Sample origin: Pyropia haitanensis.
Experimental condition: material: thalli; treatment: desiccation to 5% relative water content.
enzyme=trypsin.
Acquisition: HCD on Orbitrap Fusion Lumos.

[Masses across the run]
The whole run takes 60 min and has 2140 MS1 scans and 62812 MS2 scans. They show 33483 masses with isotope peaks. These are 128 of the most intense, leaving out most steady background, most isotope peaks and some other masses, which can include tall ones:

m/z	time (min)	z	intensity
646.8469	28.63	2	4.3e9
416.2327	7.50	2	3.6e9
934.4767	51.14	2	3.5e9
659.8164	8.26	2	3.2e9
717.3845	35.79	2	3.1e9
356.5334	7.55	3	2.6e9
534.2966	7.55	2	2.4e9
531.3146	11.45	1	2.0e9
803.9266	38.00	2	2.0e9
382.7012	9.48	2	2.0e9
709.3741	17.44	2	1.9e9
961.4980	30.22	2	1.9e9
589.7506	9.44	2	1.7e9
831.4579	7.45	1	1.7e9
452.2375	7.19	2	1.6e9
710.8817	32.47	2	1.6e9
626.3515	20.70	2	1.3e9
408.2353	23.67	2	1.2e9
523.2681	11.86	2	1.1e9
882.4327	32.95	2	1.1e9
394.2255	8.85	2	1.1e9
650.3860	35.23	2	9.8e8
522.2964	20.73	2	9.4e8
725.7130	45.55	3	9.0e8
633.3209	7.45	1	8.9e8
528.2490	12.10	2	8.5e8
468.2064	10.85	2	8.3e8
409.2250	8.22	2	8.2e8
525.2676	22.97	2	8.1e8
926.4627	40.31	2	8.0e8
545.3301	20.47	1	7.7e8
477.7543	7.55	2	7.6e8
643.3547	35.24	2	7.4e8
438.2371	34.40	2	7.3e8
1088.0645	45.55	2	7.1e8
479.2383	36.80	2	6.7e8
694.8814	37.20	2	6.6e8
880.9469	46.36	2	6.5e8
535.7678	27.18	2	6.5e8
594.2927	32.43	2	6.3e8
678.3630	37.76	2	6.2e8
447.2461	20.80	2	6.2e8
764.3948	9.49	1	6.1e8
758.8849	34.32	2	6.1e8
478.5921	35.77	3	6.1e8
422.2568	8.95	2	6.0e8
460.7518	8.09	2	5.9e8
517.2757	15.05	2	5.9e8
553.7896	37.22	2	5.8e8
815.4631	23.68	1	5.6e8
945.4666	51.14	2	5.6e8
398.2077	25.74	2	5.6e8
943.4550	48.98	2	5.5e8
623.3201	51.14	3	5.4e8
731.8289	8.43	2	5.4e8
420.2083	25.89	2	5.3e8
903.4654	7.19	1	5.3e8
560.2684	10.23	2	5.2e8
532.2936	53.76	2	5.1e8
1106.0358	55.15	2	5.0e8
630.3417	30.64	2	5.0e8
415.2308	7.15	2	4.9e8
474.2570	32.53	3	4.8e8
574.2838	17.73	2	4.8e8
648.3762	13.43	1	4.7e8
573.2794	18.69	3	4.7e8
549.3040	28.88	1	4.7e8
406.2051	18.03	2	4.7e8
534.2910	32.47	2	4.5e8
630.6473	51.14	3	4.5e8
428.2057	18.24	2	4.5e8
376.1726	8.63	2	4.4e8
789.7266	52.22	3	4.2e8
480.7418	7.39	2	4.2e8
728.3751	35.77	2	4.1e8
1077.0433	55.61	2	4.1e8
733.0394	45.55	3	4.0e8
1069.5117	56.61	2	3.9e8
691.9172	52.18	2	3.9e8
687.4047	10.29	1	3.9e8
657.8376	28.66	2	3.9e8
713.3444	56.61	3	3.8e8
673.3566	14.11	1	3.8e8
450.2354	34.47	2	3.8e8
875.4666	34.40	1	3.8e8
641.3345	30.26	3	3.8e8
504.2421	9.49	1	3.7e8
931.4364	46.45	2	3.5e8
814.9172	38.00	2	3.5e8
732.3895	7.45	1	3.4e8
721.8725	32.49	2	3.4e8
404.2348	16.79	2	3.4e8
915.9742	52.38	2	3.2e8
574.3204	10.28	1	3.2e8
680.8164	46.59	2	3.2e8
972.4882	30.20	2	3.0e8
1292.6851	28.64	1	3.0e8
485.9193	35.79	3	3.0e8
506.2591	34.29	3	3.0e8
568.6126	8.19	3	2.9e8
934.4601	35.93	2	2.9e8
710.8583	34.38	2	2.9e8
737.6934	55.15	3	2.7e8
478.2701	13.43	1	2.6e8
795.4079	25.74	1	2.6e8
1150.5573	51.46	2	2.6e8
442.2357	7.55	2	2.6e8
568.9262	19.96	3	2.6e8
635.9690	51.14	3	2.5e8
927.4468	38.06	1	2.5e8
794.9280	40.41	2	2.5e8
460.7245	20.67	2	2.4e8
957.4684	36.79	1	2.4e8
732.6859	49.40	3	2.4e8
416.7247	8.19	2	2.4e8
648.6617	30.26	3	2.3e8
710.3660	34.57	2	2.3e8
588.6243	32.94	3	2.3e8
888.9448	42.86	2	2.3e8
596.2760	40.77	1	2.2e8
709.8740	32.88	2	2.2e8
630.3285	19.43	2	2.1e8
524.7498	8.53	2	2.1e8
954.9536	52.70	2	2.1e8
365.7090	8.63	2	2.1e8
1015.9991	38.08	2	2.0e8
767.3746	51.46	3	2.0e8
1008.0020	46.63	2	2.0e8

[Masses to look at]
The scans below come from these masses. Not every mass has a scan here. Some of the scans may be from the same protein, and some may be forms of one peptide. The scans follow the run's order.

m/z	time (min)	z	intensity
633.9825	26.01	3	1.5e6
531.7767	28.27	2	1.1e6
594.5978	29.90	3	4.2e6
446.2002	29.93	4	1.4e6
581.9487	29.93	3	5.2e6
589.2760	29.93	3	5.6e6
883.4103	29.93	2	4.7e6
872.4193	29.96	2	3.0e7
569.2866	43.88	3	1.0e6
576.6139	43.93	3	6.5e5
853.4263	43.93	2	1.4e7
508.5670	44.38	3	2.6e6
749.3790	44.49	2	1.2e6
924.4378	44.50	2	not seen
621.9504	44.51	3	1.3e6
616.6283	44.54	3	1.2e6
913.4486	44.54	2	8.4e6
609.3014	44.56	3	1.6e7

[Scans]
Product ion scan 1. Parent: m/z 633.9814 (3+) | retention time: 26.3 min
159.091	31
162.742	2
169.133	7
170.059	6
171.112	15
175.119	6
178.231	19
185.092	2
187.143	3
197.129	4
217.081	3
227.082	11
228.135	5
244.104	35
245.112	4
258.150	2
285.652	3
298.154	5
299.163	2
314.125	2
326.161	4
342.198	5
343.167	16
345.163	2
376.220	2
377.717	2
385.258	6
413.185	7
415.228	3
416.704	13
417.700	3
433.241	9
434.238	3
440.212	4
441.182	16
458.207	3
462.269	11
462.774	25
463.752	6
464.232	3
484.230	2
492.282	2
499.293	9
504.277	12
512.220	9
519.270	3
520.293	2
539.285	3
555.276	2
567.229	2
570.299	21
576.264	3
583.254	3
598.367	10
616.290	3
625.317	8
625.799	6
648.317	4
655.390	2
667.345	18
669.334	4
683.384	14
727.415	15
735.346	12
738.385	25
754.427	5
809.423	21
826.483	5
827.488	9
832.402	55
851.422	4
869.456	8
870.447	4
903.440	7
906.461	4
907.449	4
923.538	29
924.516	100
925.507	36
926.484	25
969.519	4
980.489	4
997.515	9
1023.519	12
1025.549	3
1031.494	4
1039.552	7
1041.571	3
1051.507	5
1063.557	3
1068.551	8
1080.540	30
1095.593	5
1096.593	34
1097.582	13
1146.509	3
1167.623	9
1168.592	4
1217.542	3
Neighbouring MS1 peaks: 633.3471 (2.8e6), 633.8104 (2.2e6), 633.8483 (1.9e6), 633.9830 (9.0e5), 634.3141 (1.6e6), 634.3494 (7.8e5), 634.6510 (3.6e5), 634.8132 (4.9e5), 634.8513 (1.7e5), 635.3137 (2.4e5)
Leading candidate: RVENAIADGAAPSEAWSR
How sure: secure, 99%
Assignments: imm. W 159.091; y1 175.119; b5++ 285.652; b6++ 342.198; b7++ 377.717; y7++ 416.704; y4 519.270; b5 570.299; y5 648.317; a6 655.390; b6 683.384; y6 735.346; b7 754.427; y7 832.402; b8 869.456; y8 903.440; b9 926.484; a10 969.519; b10-NH3 980.489; b10 997.515; y10 1031.494; b11-NH3 1051.507; b11 1068.551; y11 1146.509; y12 1217.542
Likely co-fragmented peptide: WGVDAAYAGTQK (2+), giving y3 376.220; y4 433.241; b4 458.207; y5 504.277; y6 667.345; y7 738.385; y8 809.423; y10 1023.519; y11 1080.540

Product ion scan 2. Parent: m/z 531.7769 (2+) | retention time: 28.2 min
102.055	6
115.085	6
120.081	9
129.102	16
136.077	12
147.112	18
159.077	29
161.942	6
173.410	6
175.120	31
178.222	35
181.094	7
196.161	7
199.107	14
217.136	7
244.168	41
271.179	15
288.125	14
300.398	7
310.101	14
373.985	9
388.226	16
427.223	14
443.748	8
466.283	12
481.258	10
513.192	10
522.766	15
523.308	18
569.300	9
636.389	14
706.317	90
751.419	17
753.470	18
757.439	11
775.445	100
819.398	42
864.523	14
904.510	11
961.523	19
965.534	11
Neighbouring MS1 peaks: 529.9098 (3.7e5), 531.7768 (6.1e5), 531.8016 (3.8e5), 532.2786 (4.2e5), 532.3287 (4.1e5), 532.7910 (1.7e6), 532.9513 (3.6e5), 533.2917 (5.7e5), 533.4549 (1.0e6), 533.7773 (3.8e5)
Leading candidate: TGEPALDLPK and a sodium ion in place of a proton (+21.982 Da), position not fixed by the fragments
How sure: probable, 90%
Assignments: imm. E 102.055; y1 147.112; b2 159.077; y2 244.168; b3 288.125; y7++ 388.226; y8-H2O++ 443.748; y9++ 481.258; p-H2O++ 522.766; b6 569.300; b7 706.317; y7-H2O 757.439; y7 775.445; b8 819.398; y9 961.523

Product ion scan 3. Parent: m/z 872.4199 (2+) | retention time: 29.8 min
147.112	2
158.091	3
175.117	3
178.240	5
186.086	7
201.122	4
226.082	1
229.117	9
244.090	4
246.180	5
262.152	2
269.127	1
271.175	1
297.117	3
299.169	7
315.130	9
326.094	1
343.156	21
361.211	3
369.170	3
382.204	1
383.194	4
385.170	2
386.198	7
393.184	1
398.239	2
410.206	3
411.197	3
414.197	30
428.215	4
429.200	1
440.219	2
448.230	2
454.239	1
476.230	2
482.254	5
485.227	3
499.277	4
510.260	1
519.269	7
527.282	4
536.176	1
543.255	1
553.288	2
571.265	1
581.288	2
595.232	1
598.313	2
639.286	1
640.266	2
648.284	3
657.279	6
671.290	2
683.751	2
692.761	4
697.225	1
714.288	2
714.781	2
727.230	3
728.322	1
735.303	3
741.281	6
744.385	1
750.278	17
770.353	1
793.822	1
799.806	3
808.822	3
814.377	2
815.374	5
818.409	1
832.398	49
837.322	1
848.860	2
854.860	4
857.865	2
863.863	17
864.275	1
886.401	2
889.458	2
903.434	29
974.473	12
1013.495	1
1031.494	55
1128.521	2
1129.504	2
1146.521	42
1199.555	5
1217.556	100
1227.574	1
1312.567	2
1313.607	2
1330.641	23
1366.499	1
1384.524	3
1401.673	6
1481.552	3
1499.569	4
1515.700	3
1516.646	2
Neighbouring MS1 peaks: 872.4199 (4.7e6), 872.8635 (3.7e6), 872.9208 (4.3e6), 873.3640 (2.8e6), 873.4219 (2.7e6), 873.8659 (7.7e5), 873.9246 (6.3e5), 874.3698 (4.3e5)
Against scan 1, this peptide measures about 156.10 Da lighter. Shared peaks include that scan's y1, y4, y7, y8, y10, y11 and y12. Moved by the same mass: scan 1's b5 to 414.197 (b4 here), b6 to 527.282 (b5 here).
Leading candidate: VENAIADGAAPSEAWSR
How sure: secure, 99%
Assignments: y1-NH3 158.091; y1 175.117; internal-NA 186.086; a2 201.122; b2 229.117; y2 262.152; internal-ENA-H2O 297.117; internal-NAI 299.169; internal-ENA 315.130; b3 343.156; internal-APSE 385.170; b4 414.197; internal-ENAI 428.215; y3 448.230; b5-NH3 510.260; y4 519.269; b5 527.282; b6-NH3 581.288; b6 598.313; y7-H2O 814.377; y7-NH3 815.374; y7 832.398; y8-NH3 886.401; y8 903.434; y9 974.473; y10-H2O 1013.495; y10 1031.494; y11-H2O 1128.521; y11-NH3 1129.504; y11 1146.521; y12-H2O 1199.555; y12 1217.556; y13-NH3 1313.607; y13 1330.641; y14 1401.673; y15 1515.700

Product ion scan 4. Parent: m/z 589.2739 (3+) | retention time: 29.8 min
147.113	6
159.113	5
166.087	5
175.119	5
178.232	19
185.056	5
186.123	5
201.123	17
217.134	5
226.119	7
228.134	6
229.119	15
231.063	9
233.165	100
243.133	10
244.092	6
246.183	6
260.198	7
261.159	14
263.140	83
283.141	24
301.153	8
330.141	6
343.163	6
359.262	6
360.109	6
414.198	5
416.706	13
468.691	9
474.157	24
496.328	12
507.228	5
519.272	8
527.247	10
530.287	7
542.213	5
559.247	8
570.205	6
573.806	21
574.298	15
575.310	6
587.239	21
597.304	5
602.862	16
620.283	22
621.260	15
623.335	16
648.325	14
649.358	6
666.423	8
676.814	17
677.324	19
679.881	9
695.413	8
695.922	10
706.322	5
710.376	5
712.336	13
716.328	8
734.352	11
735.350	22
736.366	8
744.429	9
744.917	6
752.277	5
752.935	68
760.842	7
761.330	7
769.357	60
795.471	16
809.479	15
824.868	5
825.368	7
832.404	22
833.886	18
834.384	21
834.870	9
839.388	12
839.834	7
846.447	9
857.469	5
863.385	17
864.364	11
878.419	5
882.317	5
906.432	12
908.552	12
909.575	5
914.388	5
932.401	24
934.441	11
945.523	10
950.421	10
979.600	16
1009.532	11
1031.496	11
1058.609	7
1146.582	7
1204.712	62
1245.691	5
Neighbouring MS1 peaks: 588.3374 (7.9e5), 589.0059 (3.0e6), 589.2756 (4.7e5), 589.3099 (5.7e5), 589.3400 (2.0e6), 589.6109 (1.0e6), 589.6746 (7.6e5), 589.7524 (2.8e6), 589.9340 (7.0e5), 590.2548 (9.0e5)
Against scan 3, the neutral mass is about 21.97 Da heavier. Shared peaks include that scan's b2, b3, b4, y1, y4 and y7.
Leading candidate: VENAIADGAAPSEAWSR and a sodium ion in place of a proton (+21.982 Da), position not fixed by the fragments
How sure: probable, 90%
Assignments: y1 175.119; a2 201.123; b2 229.119; b3 343.163; b4 414.198; y7++ 416.706; y4 519.272; y12++ 620.283; y5 648.325; y13++ 676.814; y14++ 712.336; y6 735.350; y15-NH3++ 760.842; y15++ 769.357; y16-H2O++ 824.868; y16-NH3++ 825.368; y7 832.404; y16++ 833.886; y16++ iso1 834.384; b9 863.385; a10 906.432; b10 934.441; b11 1031.496

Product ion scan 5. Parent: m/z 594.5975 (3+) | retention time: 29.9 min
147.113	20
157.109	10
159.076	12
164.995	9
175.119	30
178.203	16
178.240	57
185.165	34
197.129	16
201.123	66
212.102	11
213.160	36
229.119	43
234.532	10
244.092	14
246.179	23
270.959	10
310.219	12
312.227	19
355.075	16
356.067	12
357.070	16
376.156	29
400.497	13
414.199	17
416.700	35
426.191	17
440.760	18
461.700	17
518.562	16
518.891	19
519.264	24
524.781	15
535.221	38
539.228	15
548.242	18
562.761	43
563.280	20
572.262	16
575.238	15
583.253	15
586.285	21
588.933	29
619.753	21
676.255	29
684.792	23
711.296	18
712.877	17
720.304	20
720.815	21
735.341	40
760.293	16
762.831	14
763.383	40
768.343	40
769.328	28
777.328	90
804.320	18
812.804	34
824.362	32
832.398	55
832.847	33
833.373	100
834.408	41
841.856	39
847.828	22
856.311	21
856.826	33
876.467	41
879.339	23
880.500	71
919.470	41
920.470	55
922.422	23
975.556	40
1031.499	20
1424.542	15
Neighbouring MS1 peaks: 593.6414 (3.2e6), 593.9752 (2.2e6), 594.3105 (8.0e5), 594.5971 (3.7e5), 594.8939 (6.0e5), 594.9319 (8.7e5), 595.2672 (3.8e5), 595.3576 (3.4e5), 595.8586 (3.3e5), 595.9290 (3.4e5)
Relative to scan 3, this peptide measures about 37.95 Da heavier. The peaks in common include that scan's b2, b4, y1, y4, y7 and y10.
Leading candidate: VENAIADGAAPSEAWSR with a calcium ion in place of two protons (+37.947 Da); the site is not settled
How sure: probable, 90%
Assignments: y1-H2O 157.109; y1 175.119; a2 201.123; b2 229.119; b4 414.199; y7++ 416.700; y15+++ 518.562; y4 519.264; p-NH3+++ 588.933; y12-NH3++ 619.753; y13++ 684.792; y14-H2O++ 711.296; y14++ 720.304; y6 735.341; y15-H2O++ 768.343; y15++ 777.328; y7 832.398; y16-H2O++ 832.847; y16++ 841.856; b9 879.339; y10 1031.499

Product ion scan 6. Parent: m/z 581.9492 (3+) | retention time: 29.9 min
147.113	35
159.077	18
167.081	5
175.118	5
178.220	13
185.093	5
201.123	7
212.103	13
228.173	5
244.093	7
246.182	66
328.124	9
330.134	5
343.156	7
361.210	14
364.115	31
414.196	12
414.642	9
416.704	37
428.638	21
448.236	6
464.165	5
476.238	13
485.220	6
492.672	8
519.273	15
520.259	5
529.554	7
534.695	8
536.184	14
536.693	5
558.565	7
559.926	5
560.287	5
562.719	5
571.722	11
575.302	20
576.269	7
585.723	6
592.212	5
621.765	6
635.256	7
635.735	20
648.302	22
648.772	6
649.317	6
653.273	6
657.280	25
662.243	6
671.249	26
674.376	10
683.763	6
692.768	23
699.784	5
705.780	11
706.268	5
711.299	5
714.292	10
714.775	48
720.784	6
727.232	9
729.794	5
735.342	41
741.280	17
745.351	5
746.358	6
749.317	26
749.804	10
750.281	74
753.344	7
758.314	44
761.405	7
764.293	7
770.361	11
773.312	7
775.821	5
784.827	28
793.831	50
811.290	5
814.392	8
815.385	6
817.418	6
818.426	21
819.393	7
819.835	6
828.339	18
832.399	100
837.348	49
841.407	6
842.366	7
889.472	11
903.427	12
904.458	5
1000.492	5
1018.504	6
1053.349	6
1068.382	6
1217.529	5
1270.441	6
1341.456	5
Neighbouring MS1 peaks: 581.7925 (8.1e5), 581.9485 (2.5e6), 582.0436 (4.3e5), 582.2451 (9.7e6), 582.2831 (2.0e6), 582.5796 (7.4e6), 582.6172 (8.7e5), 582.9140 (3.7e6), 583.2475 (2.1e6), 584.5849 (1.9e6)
Same neutral mass as scan 3, at another charge and at about the same time. Shared peaks include that scan's b3, b4, y1, y3, y4, y7 and y8.
Leading candidate: VENAIADGAAPSEAWSR
How sure: secure, 99%
Assignments: y1 175.118; a2 201.123; internal-ADG 244.093; b3 343.156; b4 414.196; y7++ 416.704; y3 448.236; y4 519.273; p-NH3+++ 576.269; y5 648.302; y6 735.342; b8-NH3 753.344; b8 770.361; y7-H2O 814.392; y7 832.399; b9 841.407; y8 903.427

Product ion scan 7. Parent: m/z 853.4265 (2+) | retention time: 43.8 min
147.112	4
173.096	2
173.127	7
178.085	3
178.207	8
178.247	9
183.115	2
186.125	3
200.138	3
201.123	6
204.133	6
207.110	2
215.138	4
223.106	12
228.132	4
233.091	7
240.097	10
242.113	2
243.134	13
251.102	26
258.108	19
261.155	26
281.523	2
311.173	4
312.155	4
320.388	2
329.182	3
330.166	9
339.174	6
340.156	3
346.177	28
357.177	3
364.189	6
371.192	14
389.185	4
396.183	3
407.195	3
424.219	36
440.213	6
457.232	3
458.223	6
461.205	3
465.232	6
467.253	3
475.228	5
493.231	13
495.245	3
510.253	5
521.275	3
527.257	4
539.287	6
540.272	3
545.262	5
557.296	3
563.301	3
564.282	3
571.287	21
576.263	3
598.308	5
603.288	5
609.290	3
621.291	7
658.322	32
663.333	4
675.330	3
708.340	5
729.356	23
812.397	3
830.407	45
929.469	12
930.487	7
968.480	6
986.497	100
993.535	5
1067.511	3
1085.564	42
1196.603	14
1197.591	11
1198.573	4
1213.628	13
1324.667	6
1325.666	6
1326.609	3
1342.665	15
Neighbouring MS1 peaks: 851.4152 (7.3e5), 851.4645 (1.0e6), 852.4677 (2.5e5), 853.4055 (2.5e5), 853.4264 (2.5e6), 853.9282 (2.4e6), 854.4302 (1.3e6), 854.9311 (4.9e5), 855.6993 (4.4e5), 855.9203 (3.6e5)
Leading candidate: YSIEQVGVTASFYGGK
How sure: secure, 99%
Assignments: y1 147.112; internal-SI-CO 173.127; internal-SI-H2O 183.115; y2-H2O 186.125; internal-SI 201.123; y2 204.133; internal-IE-CO 215.138; a2 223.106; b2-H2O 233.091; internal-EQ-H2O 240.097; internal-IE 243.134; b2 251.102; internal-EQ 258.108; y3 261.155; internal-SIE-H2O 312.155; internal-GVTA 329.182; internal-SIE 330.166; b3-H2O 346.177; internal-EQV 357.177; b3 364.189; internal-IEQ 371.192; y4-NH3 407.195; y4 424.219; internal-SIEQ 458.223; y9++ 465.232; b4-H2O 475.228; b4 493.231; y5 571.287; y12-H2O++ 598.308; b5-H2O 603.288; b5 621.291; y6 658.322; y13-NH3++ 663.333; y7 729.356; y8-H2O 812.397; y8 830.407; y9 929.469; y10-H2O 968.480; y10 986.497; y11 1085.564; y12-NH3 1196.603; y12 1213.628; y13-H2O 1324.667; y13-H2O iso1 1325.666; y13 1342.665

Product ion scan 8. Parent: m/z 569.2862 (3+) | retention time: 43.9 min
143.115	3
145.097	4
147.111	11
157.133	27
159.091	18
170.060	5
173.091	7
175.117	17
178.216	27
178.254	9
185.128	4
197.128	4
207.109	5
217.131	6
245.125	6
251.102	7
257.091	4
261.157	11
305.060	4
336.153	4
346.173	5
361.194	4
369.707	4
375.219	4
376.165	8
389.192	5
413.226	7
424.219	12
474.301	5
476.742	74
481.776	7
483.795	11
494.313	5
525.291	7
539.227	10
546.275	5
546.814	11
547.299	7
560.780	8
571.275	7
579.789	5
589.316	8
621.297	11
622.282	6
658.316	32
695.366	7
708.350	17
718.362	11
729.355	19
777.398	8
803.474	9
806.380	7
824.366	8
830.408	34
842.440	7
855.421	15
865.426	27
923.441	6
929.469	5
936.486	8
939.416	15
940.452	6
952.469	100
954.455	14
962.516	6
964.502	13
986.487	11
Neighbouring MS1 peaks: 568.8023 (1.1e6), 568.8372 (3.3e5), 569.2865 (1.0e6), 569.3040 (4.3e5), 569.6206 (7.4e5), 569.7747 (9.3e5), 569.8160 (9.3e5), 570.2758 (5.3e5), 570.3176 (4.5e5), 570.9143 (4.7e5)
The same neutral mass as scan 7, in a different charge state and at about the same time. The peaks in common include that scan's y1, y3, y4, y6, y7, y8, y9 and y10.
Leading candidate: YSIEQVGVTASFYGGK
How sure: secure, 99%
Assignments: y1 147.111; b2 251.102; y3 261.157; b3-H2O 346.173; y4 424.219; b5 621.297; y6 658.316; y7 729.355; y8 830.408; y9 929.469; y10 986.487

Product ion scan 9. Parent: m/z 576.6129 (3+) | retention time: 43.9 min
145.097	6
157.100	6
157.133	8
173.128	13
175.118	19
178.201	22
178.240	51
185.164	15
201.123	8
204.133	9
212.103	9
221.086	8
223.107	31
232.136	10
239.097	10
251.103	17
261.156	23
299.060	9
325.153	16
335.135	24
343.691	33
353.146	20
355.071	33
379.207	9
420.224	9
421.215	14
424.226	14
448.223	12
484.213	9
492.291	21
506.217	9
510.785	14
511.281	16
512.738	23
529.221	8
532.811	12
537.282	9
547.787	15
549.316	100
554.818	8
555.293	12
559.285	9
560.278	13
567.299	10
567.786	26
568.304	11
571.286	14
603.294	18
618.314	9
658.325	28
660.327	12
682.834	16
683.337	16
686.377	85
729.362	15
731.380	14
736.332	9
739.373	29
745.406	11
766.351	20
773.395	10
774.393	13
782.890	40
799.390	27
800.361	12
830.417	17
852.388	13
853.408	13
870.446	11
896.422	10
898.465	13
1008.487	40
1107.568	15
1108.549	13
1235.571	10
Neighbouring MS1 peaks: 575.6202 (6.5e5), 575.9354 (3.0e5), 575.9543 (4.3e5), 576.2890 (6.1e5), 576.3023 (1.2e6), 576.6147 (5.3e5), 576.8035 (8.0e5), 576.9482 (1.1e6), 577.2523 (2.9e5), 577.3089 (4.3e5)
Leading candidate: unassigned

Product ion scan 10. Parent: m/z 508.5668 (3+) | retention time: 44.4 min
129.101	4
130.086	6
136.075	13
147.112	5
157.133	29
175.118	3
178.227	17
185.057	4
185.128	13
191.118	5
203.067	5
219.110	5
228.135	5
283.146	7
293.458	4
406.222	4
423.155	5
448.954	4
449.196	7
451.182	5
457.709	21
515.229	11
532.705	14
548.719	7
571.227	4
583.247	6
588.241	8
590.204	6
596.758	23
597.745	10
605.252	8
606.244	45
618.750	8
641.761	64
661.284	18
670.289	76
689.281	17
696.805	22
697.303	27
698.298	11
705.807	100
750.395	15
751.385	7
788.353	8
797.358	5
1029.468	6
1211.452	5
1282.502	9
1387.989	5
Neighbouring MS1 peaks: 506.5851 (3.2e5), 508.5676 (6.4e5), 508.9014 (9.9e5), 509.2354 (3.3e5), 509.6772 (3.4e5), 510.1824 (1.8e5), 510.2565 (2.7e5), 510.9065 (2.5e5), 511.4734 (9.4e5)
Leading candidate: no confident match

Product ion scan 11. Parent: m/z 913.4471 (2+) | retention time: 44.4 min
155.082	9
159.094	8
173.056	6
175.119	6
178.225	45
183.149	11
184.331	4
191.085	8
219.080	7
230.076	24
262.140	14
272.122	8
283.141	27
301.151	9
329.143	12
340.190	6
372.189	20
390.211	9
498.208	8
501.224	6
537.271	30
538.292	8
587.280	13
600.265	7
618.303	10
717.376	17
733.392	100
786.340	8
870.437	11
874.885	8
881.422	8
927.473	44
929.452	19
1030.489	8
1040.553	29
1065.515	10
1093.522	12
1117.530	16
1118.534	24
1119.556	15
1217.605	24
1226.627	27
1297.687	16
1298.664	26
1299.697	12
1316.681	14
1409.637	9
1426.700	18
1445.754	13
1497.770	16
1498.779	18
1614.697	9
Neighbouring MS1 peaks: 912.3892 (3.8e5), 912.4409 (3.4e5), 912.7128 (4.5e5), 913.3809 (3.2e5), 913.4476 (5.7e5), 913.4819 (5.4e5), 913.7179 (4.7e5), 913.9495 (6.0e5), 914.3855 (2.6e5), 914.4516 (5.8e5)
Leading candidate: GDGVAEAWLGHPVFQDK
How sure: secure, 99%
Assignments: imm. W 159.094; b2 173.056; b3 230.076; y2 262.140; a4 301.151; b4 329.143; y3-H2O 372.189; y4 537.271; internal-PVFQD 587.280; b7 600.265; y6 733.392; b8 786.340; y7 870.437; b9-H2O 881.422; y8 927.473; y9 1040.553; a11 1065.515; b11 1093.522; y10 1226.627; y11 1297.687; y12 1426.700; y13 1497.770; y13 iso1 1498.779

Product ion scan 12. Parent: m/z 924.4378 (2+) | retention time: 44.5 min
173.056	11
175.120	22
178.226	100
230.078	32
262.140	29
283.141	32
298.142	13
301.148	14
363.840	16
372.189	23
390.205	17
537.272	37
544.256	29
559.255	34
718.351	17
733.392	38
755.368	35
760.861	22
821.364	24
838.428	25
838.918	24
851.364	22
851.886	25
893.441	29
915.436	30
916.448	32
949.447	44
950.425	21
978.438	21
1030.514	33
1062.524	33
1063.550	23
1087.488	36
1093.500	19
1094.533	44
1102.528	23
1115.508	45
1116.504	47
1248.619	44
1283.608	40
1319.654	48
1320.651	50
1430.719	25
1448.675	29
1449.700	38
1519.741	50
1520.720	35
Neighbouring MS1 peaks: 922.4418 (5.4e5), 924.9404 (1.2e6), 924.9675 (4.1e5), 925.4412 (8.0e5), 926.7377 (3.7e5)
Leading candidate: unidentified

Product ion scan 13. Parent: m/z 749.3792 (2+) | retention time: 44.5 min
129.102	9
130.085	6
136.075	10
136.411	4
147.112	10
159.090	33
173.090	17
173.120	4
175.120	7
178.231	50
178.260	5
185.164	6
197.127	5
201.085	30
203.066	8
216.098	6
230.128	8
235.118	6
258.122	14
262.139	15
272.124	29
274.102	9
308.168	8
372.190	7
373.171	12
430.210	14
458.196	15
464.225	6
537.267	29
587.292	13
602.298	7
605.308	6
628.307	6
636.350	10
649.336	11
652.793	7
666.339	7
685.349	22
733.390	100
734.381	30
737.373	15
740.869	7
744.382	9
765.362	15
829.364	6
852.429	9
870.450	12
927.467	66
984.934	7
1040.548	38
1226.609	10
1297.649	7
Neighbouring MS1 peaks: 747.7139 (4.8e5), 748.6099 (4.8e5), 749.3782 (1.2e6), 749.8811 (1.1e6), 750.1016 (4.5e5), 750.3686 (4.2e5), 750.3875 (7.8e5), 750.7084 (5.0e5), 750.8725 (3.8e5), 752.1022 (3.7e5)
Relative to scan 11, the neutral mass is about 328.14 Da lighter. Recurring here: scan 11's y2, y4, y6, y7, y8, y9 and y10. Shifted by that mass: scan 11's b7 to 272.124 (b3 here), b8 to 458.196 (b4 here).
Leading candidate: AEAWLGHPVFQDK
How sure: secure, 99%
Assignments: y1-H2O 129.102; y1-NH3 130.085; y1 147.112; imm. W 159.090; a2 173.090; internal-PV 197.127; b2 201.085; internal-AW-CO 230.128; internal-HP 235.118; internal-AW 258.122; y2 262.139; b3 272.124; internal-LGH 308.168; y3-H2O 372.190; y3-NH3 373.171; a4 430.210; b4 458.196; y4 537.267; y10-NH3++ 605.308; b6 628.307; y11++ 649.336; y6 733.390; a7 737.373; p-NH3++ 740.869; b7 765.362; y7-H2O 852.429; y7 870.450; y8 927.467; y9 1040.548; y10 1226.609; y11 1297.649

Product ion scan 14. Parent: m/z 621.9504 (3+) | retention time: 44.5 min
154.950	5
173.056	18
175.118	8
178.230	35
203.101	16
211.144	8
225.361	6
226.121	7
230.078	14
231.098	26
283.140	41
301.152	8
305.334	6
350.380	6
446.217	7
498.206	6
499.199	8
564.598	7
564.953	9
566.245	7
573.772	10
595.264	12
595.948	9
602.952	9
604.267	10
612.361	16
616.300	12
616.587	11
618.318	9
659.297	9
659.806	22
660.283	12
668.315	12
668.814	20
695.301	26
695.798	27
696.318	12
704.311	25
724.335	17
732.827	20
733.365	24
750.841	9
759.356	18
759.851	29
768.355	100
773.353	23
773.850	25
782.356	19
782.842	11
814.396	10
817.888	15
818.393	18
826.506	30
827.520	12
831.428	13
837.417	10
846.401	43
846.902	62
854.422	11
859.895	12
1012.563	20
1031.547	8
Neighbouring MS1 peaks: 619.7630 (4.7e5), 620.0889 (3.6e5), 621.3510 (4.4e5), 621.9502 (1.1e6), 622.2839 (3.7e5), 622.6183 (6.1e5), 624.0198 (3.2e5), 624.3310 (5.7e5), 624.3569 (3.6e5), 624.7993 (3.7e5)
Leading candidate: GDGVAEAWLGHPVFQDK, carrying a calcium ion in place of two protons (+37.947 Da) at an undetermined site
How sure: uncertain, 40%
Assignments: b2 173.056; b3 230.078; y11-NH3++ 659.806; y11++ 668.315; y11++ iso1 668.814; y13-H2O++ 759.356; y13-H2O++ iso1 759.851; y13++ 768.355; y14++ 817.888; y14++ iso1 818.393; y15++ 846.401; y15++ iso1 846.902

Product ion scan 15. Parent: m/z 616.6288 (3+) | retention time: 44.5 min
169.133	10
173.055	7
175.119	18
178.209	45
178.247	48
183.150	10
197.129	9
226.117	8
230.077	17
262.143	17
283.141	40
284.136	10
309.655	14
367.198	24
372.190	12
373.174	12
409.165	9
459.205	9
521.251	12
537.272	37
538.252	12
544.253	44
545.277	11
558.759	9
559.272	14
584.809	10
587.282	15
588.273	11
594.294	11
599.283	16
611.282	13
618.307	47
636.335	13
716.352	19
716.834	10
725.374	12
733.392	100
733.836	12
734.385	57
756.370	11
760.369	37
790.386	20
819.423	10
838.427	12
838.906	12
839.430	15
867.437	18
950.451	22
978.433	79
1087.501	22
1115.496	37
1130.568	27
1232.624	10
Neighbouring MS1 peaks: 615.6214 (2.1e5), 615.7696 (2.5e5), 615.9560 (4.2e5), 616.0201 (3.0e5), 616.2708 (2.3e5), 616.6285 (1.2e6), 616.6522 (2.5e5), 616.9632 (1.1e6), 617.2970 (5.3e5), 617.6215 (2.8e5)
Against scan 11, this peptide measures about 21.98 Da heavier. Recurring here: scan 11's b2, b3, y2, y4 and y6. Moved by the same mass: that scan's b11 to 1115.496.
Leading candidate: GDGVAEAWLGHPVFQDK, carrying a sodium ion in place of a proton (+21.982 Da) at an undetermined site
How sure: probable, 90%
Assignments: b2 173.055; b3 230.077; y2 262.143; y6++ 367.198; y3-H2O 372.190; y3-NH3 373.174; y4 537.272; internal-PVFQD 587.282; y5 636.335; y6-NH3 716.352; y6 733.392; y13++ 760.369; y15++ 838.427; b10 978.433; a11 1087.501; b11 1115.496

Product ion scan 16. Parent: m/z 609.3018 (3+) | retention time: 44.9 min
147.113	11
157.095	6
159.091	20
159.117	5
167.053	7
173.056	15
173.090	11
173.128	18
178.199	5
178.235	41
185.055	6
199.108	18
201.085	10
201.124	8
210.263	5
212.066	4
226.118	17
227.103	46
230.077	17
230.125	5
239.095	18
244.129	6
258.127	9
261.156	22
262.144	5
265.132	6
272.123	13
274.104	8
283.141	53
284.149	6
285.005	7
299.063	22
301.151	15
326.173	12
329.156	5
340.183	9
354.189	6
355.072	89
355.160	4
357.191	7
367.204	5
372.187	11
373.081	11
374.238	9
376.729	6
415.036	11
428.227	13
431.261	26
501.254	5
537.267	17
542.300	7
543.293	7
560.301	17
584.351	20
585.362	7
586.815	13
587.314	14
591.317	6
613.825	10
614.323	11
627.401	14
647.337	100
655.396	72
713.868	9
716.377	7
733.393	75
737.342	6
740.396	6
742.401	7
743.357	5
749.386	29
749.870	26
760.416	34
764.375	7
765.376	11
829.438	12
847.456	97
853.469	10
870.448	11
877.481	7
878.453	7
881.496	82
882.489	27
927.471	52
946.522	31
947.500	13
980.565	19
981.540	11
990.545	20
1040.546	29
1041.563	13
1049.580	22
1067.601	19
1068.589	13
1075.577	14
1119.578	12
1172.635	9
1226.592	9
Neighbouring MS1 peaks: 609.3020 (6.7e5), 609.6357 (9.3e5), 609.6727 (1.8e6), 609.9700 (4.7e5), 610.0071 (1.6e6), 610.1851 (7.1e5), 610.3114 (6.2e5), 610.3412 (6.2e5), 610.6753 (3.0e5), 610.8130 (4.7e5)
The same neutral mass as scan 11, in a different charge state. The peaks in common include that scan's b2, b3, y2, y4, y6, y7, y8 and y9.
Leading candidate: GDGVAEAWLGHPVFQDK
How sure: secure, 99%
Assignments: y1 147.113; imm. W 159.091; b2 173.056; b3-H2O 212.066; b3 230.077; y2-H2O 244.129; y2 262.144; y6++ 367.204; y3-H2O 372.187; y4 537.267; y10++ 613.825; y10++ iso1 614.323; y12++ 713.868; y6 733.393; y13++ 749.386; y7 870.448; y8 927.471; y9 1040.546

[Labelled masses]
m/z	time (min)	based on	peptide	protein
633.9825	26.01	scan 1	RVENAIADGAAPSEAWSR	psbB
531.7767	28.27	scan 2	TGEPALDLPK, carrying a sodium ion in place of a proton (+21.982 Da) at an undetermined site	psbB
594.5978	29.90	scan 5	VENAIADGAAPSEAWSR, carrying a calcium ion in place of two protons (+37.947 Da) at an undetermined site	psbB
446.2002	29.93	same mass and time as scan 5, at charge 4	VENAIADGAAPSEAWSR plus a calcium ion in place of two protons (+37.947 Da), site not determined	psbB
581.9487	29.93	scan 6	VENAIADGAAPSEAWSR	psbB
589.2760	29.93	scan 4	VENAIADGAAPSEAWSR and a sodium ion in place of a proton (+21.982 Da), position not fixed by the fragments	psbB
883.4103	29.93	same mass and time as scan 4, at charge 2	VENAIADGAAPSEAWSR, carrying a sodium ion in place of a proton (+21.982 Da) at an undetermined site	psbB
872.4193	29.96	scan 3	VENAIADGAAPSEAWSR	psbB
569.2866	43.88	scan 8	YSIEQVGVTASFYGGK	psbB
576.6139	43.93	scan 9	no label	-
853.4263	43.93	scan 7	YSIEQVGVTASFYGGK	psbB
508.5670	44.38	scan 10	no label	-
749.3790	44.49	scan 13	AEAWLGHPVFQDK	psbB
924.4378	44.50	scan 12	no label	-
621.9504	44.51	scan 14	GDGVAEAWLGHPVFQDK, carrying a calcium ion in place of two protons (+37.947 Da) at an undetermined site (only a guess)	psbB, if the peptide is right
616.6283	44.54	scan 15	GDGVAEAWLGHPVFQDK plus a sodium ion in place of a proton (+21.982 Da), site not determined	psbB
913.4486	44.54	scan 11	GDGVAEAWLGHPVFQDK	psbB
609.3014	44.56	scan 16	GDGVAEAWLGHPVFQDK	psbB

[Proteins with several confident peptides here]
- Scans 1, 2, 3, 4, 5, 6, 7, 8, 11, 13, 15 and 16: 6 peptides of Photosystem II CP47 reaction center protein (psbB, Q1XDG4, Pyropia yezoensis). These scans cover residues 128-137, 287-304, 333-349 and 390-405 of its 509 residues. Scan 14 may belong here too.